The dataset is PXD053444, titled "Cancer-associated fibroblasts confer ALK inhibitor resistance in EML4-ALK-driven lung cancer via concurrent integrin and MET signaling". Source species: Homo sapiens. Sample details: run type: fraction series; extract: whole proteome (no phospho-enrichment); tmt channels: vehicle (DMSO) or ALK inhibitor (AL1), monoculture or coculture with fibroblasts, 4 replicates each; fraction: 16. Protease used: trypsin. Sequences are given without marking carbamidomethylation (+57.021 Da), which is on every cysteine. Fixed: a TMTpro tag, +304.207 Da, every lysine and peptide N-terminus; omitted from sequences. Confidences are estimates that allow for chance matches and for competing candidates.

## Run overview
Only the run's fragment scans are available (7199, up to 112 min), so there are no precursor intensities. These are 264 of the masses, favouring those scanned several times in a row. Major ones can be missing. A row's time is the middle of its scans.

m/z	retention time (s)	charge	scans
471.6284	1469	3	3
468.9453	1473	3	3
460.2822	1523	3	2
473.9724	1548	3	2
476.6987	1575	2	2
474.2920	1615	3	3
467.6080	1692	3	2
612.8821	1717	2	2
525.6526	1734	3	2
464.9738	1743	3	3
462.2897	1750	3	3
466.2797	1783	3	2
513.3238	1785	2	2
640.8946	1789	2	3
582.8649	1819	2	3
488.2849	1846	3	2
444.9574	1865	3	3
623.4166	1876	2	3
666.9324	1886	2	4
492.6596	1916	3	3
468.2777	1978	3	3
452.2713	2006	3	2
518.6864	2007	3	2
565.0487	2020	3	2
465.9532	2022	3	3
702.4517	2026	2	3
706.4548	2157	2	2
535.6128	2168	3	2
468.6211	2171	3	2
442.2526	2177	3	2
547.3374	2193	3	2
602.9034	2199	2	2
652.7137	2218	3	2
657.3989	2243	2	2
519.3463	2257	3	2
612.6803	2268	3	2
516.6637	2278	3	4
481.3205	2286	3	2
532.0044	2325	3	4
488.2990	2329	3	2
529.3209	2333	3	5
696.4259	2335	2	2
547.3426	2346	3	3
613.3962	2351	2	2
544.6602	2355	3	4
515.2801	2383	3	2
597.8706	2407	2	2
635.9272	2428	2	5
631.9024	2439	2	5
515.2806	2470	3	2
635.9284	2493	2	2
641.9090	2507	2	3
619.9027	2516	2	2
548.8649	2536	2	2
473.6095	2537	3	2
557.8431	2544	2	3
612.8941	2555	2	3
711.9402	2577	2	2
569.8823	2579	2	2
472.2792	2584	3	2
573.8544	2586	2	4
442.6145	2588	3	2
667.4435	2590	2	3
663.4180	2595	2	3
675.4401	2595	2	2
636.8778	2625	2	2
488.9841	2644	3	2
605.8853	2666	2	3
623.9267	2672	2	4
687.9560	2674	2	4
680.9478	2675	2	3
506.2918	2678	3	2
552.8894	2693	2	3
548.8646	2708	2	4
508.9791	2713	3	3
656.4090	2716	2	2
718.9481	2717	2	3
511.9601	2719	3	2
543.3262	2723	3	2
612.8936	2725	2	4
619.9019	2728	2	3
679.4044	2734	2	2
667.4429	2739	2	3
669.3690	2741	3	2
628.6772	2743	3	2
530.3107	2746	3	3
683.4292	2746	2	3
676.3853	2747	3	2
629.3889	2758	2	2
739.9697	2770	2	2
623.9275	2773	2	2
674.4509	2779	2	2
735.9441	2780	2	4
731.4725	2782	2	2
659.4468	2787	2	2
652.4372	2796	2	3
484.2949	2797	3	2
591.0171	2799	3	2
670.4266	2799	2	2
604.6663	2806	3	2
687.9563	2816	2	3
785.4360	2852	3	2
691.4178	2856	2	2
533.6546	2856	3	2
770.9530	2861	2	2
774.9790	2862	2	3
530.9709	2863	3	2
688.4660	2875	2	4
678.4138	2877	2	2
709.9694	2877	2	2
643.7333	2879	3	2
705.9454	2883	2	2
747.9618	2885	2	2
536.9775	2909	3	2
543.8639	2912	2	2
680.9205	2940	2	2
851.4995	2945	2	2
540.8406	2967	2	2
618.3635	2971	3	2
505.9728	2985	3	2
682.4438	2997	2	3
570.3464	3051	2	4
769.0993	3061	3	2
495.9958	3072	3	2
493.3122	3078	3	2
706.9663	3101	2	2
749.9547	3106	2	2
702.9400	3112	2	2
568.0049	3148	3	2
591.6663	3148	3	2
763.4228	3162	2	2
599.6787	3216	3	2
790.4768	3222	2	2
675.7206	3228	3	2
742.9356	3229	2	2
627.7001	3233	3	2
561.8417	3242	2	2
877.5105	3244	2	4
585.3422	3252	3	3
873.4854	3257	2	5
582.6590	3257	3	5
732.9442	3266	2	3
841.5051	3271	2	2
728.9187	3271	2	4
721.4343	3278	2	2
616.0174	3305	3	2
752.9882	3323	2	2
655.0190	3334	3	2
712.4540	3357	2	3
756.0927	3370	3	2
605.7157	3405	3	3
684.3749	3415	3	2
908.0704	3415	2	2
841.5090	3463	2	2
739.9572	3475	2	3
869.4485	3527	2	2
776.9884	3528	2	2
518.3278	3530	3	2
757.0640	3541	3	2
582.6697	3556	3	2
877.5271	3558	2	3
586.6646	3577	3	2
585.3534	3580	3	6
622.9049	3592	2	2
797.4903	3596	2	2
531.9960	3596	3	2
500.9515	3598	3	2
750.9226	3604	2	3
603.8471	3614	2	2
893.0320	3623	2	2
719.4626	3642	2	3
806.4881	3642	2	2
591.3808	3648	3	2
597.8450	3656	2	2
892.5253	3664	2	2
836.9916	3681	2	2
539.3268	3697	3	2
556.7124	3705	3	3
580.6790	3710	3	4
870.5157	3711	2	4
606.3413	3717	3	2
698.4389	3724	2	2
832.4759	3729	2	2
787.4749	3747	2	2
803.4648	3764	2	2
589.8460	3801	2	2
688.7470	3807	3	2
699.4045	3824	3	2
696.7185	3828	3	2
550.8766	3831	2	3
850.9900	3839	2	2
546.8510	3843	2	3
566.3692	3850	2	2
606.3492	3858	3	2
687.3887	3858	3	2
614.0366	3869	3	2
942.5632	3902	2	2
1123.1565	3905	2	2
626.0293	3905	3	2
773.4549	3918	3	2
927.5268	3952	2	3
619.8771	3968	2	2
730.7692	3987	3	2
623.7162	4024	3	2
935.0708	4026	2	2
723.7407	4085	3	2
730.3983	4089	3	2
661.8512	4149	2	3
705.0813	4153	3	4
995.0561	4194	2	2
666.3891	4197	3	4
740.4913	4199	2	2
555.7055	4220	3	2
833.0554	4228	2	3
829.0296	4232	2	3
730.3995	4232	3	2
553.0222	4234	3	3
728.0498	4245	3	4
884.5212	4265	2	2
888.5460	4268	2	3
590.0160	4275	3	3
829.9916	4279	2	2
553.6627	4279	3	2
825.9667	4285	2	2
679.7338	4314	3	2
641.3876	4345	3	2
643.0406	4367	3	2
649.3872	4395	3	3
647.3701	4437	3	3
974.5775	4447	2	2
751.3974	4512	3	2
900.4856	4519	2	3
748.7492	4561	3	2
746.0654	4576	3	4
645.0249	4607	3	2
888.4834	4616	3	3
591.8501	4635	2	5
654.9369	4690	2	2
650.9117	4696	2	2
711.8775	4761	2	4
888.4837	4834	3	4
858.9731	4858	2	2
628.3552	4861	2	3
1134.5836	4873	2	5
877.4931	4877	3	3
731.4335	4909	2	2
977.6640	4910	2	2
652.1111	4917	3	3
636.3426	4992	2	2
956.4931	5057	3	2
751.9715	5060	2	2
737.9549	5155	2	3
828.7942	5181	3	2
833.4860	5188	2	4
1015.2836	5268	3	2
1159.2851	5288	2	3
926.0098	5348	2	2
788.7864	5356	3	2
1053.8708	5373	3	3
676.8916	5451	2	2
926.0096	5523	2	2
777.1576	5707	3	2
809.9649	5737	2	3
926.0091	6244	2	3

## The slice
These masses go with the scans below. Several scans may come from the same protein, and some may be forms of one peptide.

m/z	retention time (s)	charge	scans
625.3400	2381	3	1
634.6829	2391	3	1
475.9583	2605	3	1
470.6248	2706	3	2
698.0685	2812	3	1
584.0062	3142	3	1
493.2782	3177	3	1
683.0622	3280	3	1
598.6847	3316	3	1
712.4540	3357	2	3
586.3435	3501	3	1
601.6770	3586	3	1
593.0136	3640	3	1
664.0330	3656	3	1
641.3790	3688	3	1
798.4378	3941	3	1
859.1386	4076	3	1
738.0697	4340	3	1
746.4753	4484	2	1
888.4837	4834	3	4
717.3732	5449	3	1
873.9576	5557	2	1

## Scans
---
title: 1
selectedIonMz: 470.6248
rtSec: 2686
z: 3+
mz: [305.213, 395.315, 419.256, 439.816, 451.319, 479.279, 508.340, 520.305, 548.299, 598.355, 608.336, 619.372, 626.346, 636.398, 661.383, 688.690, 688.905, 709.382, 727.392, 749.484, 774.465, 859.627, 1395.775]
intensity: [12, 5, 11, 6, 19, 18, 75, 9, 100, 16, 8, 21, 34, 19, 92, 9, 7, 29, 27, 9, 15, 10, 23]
Fragment assignments: 548.299 b2 | 661.383 b3 | 508.340 y2 | 619.372 y3-NH3 | 636.398 y3 | 451.319 y1 | 774.465 b4 | 305.213 intact tag | 419.256 b1 | 520.305 a2 | 749.484 y4
Best match: NEILQGK
Assignment confidence: near certain, 99%
Could also be: -
Source protein: Nuclear mitotic apparatus protein 1 (NUMA1, Q14980)

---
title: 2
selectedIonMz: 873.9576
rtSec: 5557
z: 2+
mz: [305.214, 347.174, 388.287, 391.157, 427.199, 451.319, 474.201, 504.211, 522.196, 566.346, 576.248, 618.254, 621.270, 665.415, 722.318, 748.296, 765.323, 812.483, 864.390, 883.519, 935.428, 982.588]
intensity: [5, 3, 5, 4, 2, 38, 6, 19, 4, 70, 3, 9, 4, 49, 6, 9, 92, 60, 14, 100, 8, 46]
Fragment assignments: no ion series assigned
Best match: unknown

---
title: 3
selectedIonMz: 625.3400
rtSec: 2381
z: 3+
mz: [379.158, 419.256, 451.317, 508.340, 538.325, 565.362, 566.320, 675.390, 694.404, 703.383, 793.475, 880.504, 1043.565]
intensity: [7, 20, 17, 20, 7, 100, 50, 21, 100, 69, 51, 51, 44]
Fragment assignments: 565.362 y3 | 694.404 y4 | 703.383 b3 | 880.504 y6 | 793.475 y5 | 566.320 b2 | 1043.565 y7 | 675.390 a3 | 419.256 b1 | 508.340 y2 | 451.317 y1 | 538.325 a2 | 379.158 int(QYS)
Best match: NFHQYSVEGGK
Assignment confidence: near certain, 99%
Could also be: -
Source protein: Protein S100-A14 (S100A14, Q9HCY8)

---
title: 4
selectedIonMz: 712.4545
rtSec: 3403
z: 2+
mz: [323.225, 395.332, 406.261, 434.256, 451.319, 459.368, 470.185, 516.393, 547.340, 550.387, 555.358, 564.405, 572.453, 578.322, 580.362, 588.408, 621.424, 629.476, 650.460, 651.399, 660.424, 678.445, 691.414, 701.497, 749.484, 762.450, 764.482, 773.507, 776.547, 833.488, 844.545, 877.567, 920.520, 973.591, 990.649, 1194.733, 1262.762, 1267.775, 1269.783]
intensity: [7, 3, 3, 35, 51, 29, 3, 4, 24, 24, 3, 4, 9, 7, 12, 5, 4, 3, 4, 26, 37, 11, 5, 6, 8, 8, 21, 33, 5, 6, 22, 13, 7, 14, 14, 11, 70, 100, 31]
Fragment assignments: 451.319 y1 | 660.424 b3 | 434.256 b1 | 773.507 b4 | 651.399 y3 | 547.340 b2 | 844.545 b5 | 764.482 y4 | 973.591 b6 | 990.649 y6 | 877.567 y5 | 580.362 y2 | 406.261 a1
Best match: ELLLAEK
Assignment confidence: long shot, 35%
Could also be: EILLAEK, long shot, 30%; ELILAEK, long shot, 30%
The sequence fits with Ile and with Leu.
Source protein: Meiosis-specific kinetochore protein (MEIKIN, A0A087WXM9) (or a close relative)
Likely interfering peptide: CLLAASPENEAGGLK, 3+, precursor 713.39. Ions: 564.405 y2 | 621.424 y3 | 678.445 y4 | 691.414 b3 | 749.484 y5 | 762.450 b4 | 833.488 b5 | 920.520 b6

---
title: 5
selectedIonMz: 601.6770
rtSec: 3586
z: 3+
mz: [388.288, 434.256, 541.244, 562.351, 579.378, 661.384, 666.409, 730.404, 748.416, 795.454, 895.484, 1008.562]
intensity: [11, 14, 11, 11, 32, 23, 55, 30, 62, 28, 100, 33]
Fragment assignments: 895.484 b5 | 748.416 b4 | 666.409 y3 | 1008.562 b6 | 579.378 y2 | 730.404 b4-H2O | 795.454 y4 | 661.384 b3 | 434.256 b1 | 562.351 y2-NH3
Best match: ELNSFLESQK
Assignment confidence: near certain, 99%
Could also be: -
Source protein: Serine/threonine-protein kinase TAO1 (TAOK1, Q7L7X3)

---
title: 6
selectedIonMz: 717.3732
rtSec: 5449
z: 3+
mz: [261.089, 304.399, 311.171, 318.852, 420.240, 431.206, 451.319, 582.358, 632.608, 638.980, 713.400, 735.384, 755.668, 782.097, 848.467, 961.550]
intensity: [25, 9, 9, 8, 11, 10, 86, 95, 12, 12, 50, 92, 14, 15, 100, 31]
Fragment assignments: 848.467 b5 | 582.358 y2 | 735.384 b4 | 451.319 y1 | 713.400 y3 | 961.550 b6 | 261.089 int(EM) | 420.240 b1
Best match: DLSDLISEMEMMK
Assignment confidence: near certain, 99%
Could also be: -
Source protein: Fibroblast growth factor receptor 1 (FGFR1, P11362)

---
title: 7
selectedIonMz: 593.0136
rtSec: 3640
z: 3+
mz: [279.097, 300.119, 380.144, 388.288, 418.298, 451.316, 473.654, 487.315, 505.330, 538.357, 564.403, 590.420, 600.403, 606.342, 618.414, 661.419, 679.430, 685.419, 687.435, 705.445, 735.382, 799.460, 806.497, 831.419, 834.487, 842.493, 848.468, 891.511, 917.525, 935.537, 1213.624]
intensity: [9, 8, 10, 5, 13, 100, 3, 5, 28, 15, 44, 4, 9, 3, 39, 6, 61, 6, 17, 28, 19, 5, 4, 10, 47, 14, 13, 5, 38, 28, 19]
Fragment assignments: 451.316 y1 | 679.430 y3 | 834.487 b5 | 564.403 y2 | 618.414 b3 | 917.525 b6-H2O | 705.445 b4 | 505.330 b2 | 935.537 b6 | 1213.624 b8 | 687.435 b4-H2O | 842.493 y4 | 418.298 b1 | 380.144 int(TYD) | 600.403 b3-H2O | 279.097 int(YD) | 661.419 y3-H2O | 487.315 b2-H2O | 806.497 a5 | 590.420 a3
Best match: LSISETYDLK
Assignment confidence: near certain, 99%
Could also be: -
Source protein: Alpha-1-antiproteinase (SERPINA1, P34955, Bos taurus), a common contaminant

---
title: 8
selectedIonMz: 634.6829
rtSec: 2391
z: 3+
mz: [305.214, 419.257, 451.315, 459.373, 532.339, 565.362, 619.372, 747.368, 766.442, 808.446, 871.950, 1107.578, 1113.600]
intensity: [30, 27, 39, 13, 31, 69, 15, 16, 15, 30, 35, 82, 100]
Fragment assignments: 565.362 y2 | 451.315 y1 | 532.339 b2 | 305.214 intact tag | 808.446 y4 | 419.257 b1 | 619.372 b3 | 766.442 b4
Best match: NISFGRDQDNK
Assignment confidence: near certain, 99%
Could also be: -
Source protein: Isoform 1AC of Catenin delta-1 (CTNND1, O60716-3) (or a close relative)

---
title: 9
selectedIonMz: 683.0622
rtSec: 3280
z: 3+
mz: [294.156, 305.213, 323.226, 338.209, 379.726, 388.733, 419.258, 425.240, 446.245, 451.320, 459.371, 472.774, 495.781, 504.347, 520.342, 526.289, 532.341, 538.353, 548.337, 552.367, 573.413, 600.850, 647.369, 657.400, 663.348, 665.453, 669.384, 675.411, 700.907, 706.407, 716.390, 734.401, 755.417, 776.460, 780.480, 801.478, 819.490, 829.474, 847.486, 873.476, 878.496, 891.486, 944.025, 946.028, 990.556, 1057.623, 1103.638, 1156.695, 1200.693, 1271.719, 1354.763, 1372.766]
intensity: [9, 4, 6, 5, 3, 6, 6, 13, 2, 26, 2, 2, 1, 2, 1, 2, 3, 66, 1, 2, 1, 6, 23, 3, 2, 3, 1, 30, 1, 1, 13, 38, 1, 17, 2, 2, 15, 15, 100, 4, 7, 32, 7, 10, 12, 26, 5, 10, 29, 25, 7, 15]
Fragment assignments: 847.486 b5 | 538.353 y2 | 734.401 b4 | 891.486 y5 | 675.411 y3 | 1200.693 y8 | 451.320 y1 | 1057.623 b7 | 1271.719 b9 | 647.369 b3 | 776.460 y4 | 1372.766 b10 | 819.490 a5 | 829.474 b5-H2O | 425.240 int(PLVD) | 716.390 b4-H2O | 990.556 y6 | 1156.695 b8 | 1354.763 b10-H2O | 419.258 b1 | 388.733 y4^2 | 600.850 y8^2 | 338.209 y3^2 | 1103.638 y7 | 305.213 intact tag | 873.476 y5-H2O | 532.341 b2 | 379.726 y4-H2O^2 | 657.400 y3-H2O | 446.245 y5^2 | 663.348 int(PLVDTH) | 526.289 int(PLVDT) | 504.347 a2 | 755.417 b11^2 | 520.342 y2-H2O | 700.907 y10^2 | 495.781 y6^2 | 706.407 a4
Best match: NLDSLPLVDTHSK
Assignment confidence: near certain, 99%
Could also be: -
Source protein: Vimentin (VIM, P08670)

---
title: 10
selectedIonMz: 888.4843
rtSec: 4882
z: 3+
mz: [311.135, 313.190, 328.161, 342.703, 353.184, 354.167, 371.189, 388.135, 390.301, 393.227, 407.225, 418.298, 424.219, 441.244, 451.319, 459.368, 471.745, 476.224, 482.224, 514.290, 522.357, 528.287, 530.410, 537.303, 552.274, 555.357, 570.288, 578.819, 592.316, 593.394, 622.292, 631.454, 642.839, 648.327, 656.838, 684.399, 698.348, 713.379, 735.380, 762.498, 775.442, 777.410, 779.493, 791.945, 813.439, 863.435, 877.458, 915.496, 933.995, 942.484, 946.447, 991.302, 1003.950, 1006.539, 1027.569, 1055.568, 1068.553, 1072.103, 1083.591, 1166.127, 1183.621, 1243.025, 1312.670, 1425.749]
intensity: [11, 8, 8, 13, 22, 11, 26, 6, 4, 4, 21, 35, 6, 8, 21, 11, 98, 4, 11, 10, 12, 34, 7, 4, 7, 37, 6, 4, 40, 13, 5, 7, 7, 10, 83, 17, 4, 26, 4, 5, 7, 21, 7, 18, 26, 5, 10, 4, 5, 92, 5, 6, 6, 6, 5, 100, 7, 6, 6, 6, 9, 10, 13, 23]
Fragment assignments: no ion series assigned
Best match: not identified

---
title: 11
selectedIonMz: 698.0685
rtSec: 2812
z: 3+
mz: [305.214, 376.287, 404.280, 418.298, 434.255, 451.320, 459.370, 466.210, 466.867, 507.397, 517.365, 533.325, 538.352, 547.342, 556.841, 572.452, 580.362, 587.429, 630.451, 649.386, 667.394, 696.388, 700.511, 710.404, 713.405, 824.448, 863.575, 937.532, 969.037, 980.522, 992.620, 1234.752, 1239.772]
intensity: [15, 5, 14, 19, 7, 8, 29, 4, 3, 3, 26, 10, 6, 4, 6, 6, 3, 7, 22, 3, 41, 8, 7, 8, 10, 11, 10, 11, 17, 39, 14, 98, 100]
Fragment assignments: 667.394 y3 | 980.522 y6 | 517.365 b2 | 630.451 b3 | 418.298 b1 | 305.214 intact tag | 713.405 b10^2 | 451.320 y1 | 556.841 b7^2 | 538.352 y2 | 649.386 y3-H2O
Best match: LVIPNRDPTDESK
Assignment confidence: near certain, 99%
Could also be: -
Source protein: Tensin-1 (TNS1, Q9HBL0)

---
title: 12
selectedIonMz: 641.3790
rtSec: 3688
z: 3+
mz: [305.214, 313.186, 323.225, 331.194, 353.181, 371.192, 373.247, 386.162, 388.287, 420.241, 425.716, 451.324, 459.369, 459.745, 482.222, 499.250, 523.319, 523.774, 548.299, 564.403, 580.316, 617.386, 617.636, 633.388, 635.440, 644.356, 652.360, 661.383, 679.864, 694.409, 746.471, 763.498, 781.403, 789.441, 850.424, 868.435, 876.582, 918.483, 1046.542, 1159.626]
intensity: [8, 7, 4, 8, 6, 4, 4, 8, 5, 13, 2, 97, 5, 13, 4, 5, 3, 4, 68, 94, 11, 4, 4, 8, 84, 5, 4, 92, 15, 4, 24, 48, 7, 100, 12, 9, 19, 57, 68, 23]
Fragment assignments: 789.441 b4 | 451.324 y1 | 564.403 y2 | 661.383 b3 | 635.440 y3 | 1046.542 b6 | 548.299 b2 | 918.483 b5 | 763.498 y4 | 746.471 y4-NH3 | 1159.626 b7 | 876.582 y5 | 420.241 b1 | 633.388 a3 | 305.214 intact tag | 313.186 int(LQA) | 353.181 int(LQE-H2O) | 499.250 int(QLQE) | 644.356 b3-NH3 | 371.192 int(LQE)
Best match: DQLQEQLQALK
Assignment confidence: near certain, 99%
Could also be: -
Source protein: Nuclear mitotic apparatus protein 1 (NUMA1, Q14980)

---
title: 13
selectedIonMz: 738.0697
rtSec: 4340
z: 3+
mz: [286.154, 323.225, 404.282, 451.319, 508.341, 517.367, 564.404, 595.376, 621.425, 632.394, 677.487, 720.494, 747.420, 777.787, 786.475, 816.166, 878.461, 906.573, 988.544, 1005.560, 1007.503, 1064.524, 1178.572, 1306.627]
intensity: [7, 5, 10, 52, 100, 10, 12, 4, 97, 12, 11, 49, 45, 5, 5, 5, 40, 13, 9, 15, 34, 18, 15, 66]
Fragment assignments: 508.341 y2 | 621.425 y3 | 1306.627 b9 | 451.319 y1 | 720.494 y4 | 747.420 b4 | 878.461 b5 | 1007.503 b6 | 1064.524 b7 | 1178.572 b8 | 906.573 y5 | 632.394 b3 | 404.282 b1 | 517.367 b2 | 286.154 int(WV)
Best match: VLDDMEGNQWVLGK
Assignment confidence: near certain, 99%
Could also be: -
Source protein: Serine/threonine-protein kinase VRK2 (VRK2, Q86Y07)

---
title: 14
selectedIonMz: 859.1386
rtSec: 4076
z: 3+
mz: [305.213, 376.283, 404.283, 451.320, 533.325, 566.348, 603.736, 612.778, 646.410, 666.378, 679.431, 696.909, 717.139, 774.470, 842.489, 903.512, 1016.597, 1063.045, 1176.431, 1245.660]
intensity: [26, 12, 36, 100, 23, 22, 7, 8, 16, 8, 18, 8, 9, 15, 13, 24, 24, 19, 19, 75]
Fragment assignments: 451.320 y1 | 1245.660 b8 | 404.283 b1 | 305.213 intact tag | 903.512 b5 | 1016.597 b6 | 533.325 b2 | 566.348 y2 | 1063.045 b15^2 | 679.431 y3 | 646.410 b3 | 774.470 b4 | 842.489 y4 | 376.283 a1
Best match: VELQELNDRFANYIDK
Assignment confidence: near certain, 99%
Could also be: -
Source protein: Vimentin (VIM, P08670)

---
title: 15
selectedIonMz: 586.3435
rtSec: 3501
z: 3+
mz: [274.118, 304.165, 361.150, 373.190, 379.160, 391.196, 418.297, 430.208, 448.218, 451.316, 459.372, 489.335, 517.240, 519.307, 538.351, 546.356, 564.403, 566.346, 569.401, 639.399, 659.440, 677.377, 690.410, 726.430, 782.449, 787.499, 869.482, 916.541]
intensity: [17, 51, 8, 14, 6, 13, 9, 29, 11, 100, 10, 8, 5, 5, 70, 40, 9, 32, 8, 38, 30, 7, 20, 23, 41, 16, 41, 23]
Fragment assignments: 451.316 y1 | 546.356 b3 | 566.346 y2 | 659.440 b4 | 916.541 b6 | 787.499 b5 | 418.297 b1 | 489.335 b2 | 677.377 y3-NH3
Best match: LAGIQEFQDK
Assignment confidence: very likely, 95%
Could also be: -
Source protein: Synaptojanin-1 (SYNJ1, O43426)

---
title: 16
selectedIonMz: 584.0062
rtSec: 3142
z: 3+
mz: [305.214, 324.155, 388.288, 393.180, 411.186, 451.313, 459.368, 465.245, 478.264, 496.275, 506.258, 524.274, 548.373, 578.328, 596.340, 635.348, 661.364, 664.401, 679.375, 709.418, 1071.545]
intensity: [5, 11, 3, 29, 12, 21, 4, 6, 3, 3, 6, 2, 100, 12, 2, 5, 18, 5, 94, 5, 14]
Fragment assignments: 548.373 y2 | 679.375 b3 | 451.313 y1 | 661.364 b3-H2O | 1071.545 b7-H2O | 578.328 b2 | 411.186 int(PPES) | 324.155 int(PPE) | 465.245 b1 | 305.214 intact tag | 524.274 int(PPESI)
Best match: CLTPPESIPK
Assignment confidence: likely, 80%
Could also be: another sequence or form, long shot, 20%
Source protein: N-acetylgalactosamine-6-sulfatase (GALNS, P34059), if the peptide is right

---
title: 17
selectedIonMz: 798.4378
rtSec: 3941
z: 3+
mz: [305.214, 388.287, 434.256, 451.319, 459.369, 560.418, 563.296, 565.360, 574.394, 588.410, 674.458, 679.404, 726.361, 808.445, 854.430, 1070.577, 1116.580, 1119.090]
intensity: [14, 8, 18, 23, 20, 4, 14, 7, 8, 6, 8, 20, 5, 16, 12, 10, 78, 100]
Fragment assignments: 451.319 y1 | 679.404 y3 | 434.256 b1 | 808.445 y4 | 305.214 intact tag | 563.296 b2 | 1070.577 y6 | 565.360 y2 | 726.361 b3
Best match: EEYQSLIRYVENNK
Assignment confidence: near certain, 99%
Could also be: -
Source protein: Ubiquitin-fold modifier-conjugating enzyme 1 (UFC1, Q9Y3C8)

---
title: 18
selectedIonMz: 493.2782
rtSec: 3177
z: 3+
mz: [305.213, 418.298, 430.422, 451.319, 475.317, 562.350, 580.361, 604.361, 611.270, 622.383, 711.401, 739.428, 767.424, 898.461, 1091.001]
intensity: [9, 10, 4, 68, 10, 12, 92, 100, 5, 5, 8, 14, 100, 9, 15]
Fragment assignments: 767.424 b4 | 604.361 b3 | 580.361 y2 | 451.319 y1 | 739.428 a4 | 562.350 y2-H2O | 475.317 b2 | 418.298 b1 | 898.461 b5 | 305.213 intact tag | 711.401 y3
Best match: LGEYMEK
Assignment confidence: near certain, 99%
Could also be: -
Source protein: Protein Niban 2 (NIBAN2, Q96TA1)

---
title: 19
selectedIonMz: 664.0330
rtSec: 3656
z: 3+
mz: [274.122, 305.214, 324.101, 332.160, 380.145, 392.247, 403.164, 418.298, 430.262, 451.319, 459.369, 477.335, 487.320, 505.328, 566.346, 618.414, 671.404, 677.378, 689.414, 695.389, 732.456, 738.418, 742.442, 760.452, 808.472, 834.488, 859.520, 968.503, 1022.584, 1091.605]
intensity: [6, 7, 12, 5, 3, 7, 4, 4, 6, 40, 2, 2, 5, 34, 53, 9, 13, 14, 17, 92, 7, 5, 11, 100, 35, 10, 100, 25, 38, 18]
Fragment assignments: 760.452 b5 | 859.520 b6 | 695.389 y3 | 566.346 y2 | 451.319 y1 | 1022.584 b7 | 808.472 y4 | 505.328 b2 | 968.503 y5 | 689.414 b4 | 677.378 y3-H2O | 671.404 b4-H2O | 324.101 int(YC) | 742.442 b5-H2O | 392.247 b1 | 732.456 a5 | 305.214 intact tag | 274.122 int(CI) | 487.320 b2-H2O | 403.164 int(CIE) | 477.335 a2
Best match: SLPSAVYCIEDK
Assignment confidence: near certain, 99%
Could also be: -
Source protein: U4/U6.U5 tri-snRNP-associated protein 1 (SART1, O43290)

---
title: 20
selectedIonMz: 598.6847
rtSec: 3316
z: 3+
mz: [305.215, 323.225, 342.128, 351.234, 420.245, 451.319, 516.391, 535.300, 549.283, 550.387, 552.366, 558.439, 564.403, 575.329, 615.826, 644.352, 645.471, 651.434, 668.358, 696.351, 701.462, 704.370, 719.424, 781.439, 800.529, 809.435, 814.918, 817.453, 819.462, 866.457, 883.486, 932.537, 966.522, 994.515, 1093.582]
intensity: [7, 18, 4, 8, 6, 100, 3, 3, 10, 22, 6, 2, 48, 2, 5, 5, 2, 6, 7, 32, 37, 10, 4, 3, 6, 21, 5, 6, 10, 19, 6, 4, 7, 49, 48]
Fragment assignments: 451.319 y1 | 994.515 b6 | 1093.582 b7 | 564.403 y2 | 701.462 y3 | 696.351 b3 | 809.435 b4 | 866.457 b5 | 549.283 b2 | 351.234 y3^2 | 305.215 intact tag | 966.522 a6 | 668.358 a3 | 800.529 y4 | 420.245 b1 | 615.826 b8^2 | 781.439 a4
Best match: DEFLGQVHLK
Assignment confidence: near certain, 99%
Could also be: -
Source protein: Calpain-5 (CAPN5, O15484)

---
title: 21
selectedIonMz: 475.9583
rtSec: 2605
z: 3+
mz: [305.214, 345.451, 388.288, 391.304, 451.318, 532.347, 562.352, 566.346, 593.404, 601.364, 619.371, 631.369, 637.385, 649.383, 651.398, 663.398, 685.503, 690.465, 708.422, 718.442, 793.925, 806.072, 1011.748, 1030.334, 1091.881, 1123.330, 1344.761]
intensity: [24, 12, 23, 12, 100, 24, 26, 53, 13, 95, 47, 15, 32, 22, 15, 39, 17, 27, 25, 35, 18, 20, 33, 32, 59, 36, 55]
Fragment assignments: 451.318 y1 | 601.364 b3-H2O | 566.346 y2 | 619.371 b3 | 718.442 b4 | 637.385 y3 | 708.422 y4 | 532.347 b2 | 305.214 intact tag
Best match: NLSVAADK
Assignment confidence: near certain, 99%
Could also be: -
Source protein: Tyrosine-protein kinase JAK1 (JAK1, P23458)

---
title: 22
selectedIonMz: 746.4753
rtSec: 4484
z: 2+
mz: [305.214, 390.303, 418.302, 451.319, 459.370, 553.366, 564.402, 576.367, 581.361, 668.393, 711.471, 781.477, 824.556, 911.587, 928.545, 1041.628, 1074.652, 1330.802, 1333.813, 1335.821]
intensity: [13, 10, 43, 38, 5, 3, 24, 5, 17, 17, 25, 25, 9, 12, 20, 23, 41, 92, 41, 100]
Fragment assignments: 418.302 b1 | 1074.652 y6 | 451.319 y1 | 781.477 b4 | 711.471 y3 | 564.402 y2 | 1041.628 b6 | 928.545 b5 | 581.361 b2 | 668.393 b3 | 305.214 intact tag | 911.587 y5 | 390.303 a1 | 824.556 y4 | 553.366 a2
Best match: LYSLFLK
Assignment confidence: very likely, 95%
Could also be: LYSIFIK, long shot, 5%
The sequence fits with Ile and with Leu.
Source protein: Succinate--CoA ligase [ADP-forming] subunit beta, mitochondrial (SUCLA2, Q9P2R7) (or a close relative)

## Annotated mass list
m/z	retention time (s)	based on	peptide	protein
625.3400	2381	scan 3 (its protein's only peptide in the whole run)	NFHQYSVEGGK	S100A14 (rests on one peptide)
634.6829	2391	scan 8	NISFGRDQDNK	CTNND1 (or a close relative)
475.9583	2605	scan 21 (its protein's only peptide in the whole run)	NLSVAADK	JAK1 (rests on one peptide)
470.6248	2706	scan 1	NEILQGK	NUMA1
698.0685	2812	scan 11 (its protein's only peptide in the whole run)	LVIPNRDPTDESK	TNS1 (rests on one peptide)
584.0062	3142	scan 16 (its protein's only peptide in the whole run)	CLTPPESIPK (uncertain)	GALNS, if the peptide is right (rests on one peptide)
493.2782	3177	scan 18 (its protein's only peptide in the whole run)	LGEYMEK	NIBAN2 (rests on one peptide)
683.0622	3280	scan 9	NLDSLPLVDTHSK	VIM
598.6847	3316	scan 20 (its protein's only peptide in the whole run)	DEFLGQVHLK	CAPN5 (rests on one peptide)
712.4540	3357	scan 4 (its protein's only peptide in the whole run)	ELLLAEK (I or L uncertain)	MEIKIN (or a close relative) (rests on one peptide)
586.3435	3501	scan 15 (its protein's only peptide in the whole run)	LAGIQEFQDK	SYNJ1 (rests on one peptide)
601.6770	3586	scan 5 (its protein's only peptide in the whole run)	ELNSFLESQK	TAOK1 (rests on one peptide)
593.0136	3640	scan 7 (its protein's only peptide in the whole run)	LSISETYDLK	SERPINA1 of Bos taurus, a contaminant (rests on one peptide)
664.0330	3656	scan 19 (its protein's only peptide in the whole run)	SLPSAVYCIEDK	SART1 (rests on one peptide)
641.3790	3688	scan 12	DQLQEQLQALK	NUMA1
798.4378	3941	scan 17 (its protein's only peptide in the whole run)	EEYQSLIRYVENNK	UFC1 (rests on one peptide)
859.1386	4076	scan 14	VELQELNDRFANYIDK	VIM
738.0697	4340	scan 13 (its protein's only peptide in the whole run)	VLDDMEGNQWVLGK	VRK2 (rests on one peptide)
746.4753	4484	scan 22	LYSLFLK	SUCLA2 (or a close relative)
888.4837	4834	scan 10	unknown	-
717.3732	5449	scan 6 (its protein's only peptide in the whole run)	DLSDLISEMEMMK	FGFR1 (rests on one peptide)
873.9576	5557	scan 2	unknown	-

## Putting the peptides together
- Scans 1 and 12: 2 peptides of Nuclear mitotic apparatus protein 1 (NUMA1, Q14980). These scans cover residues 380-386 and 698-708 of its 2115 residues.
- Scans 9 and 14: 2 peptides of Vimentin (VIM, P08670). These scans cover residues 105-120 and 427-439 of its 466 residues.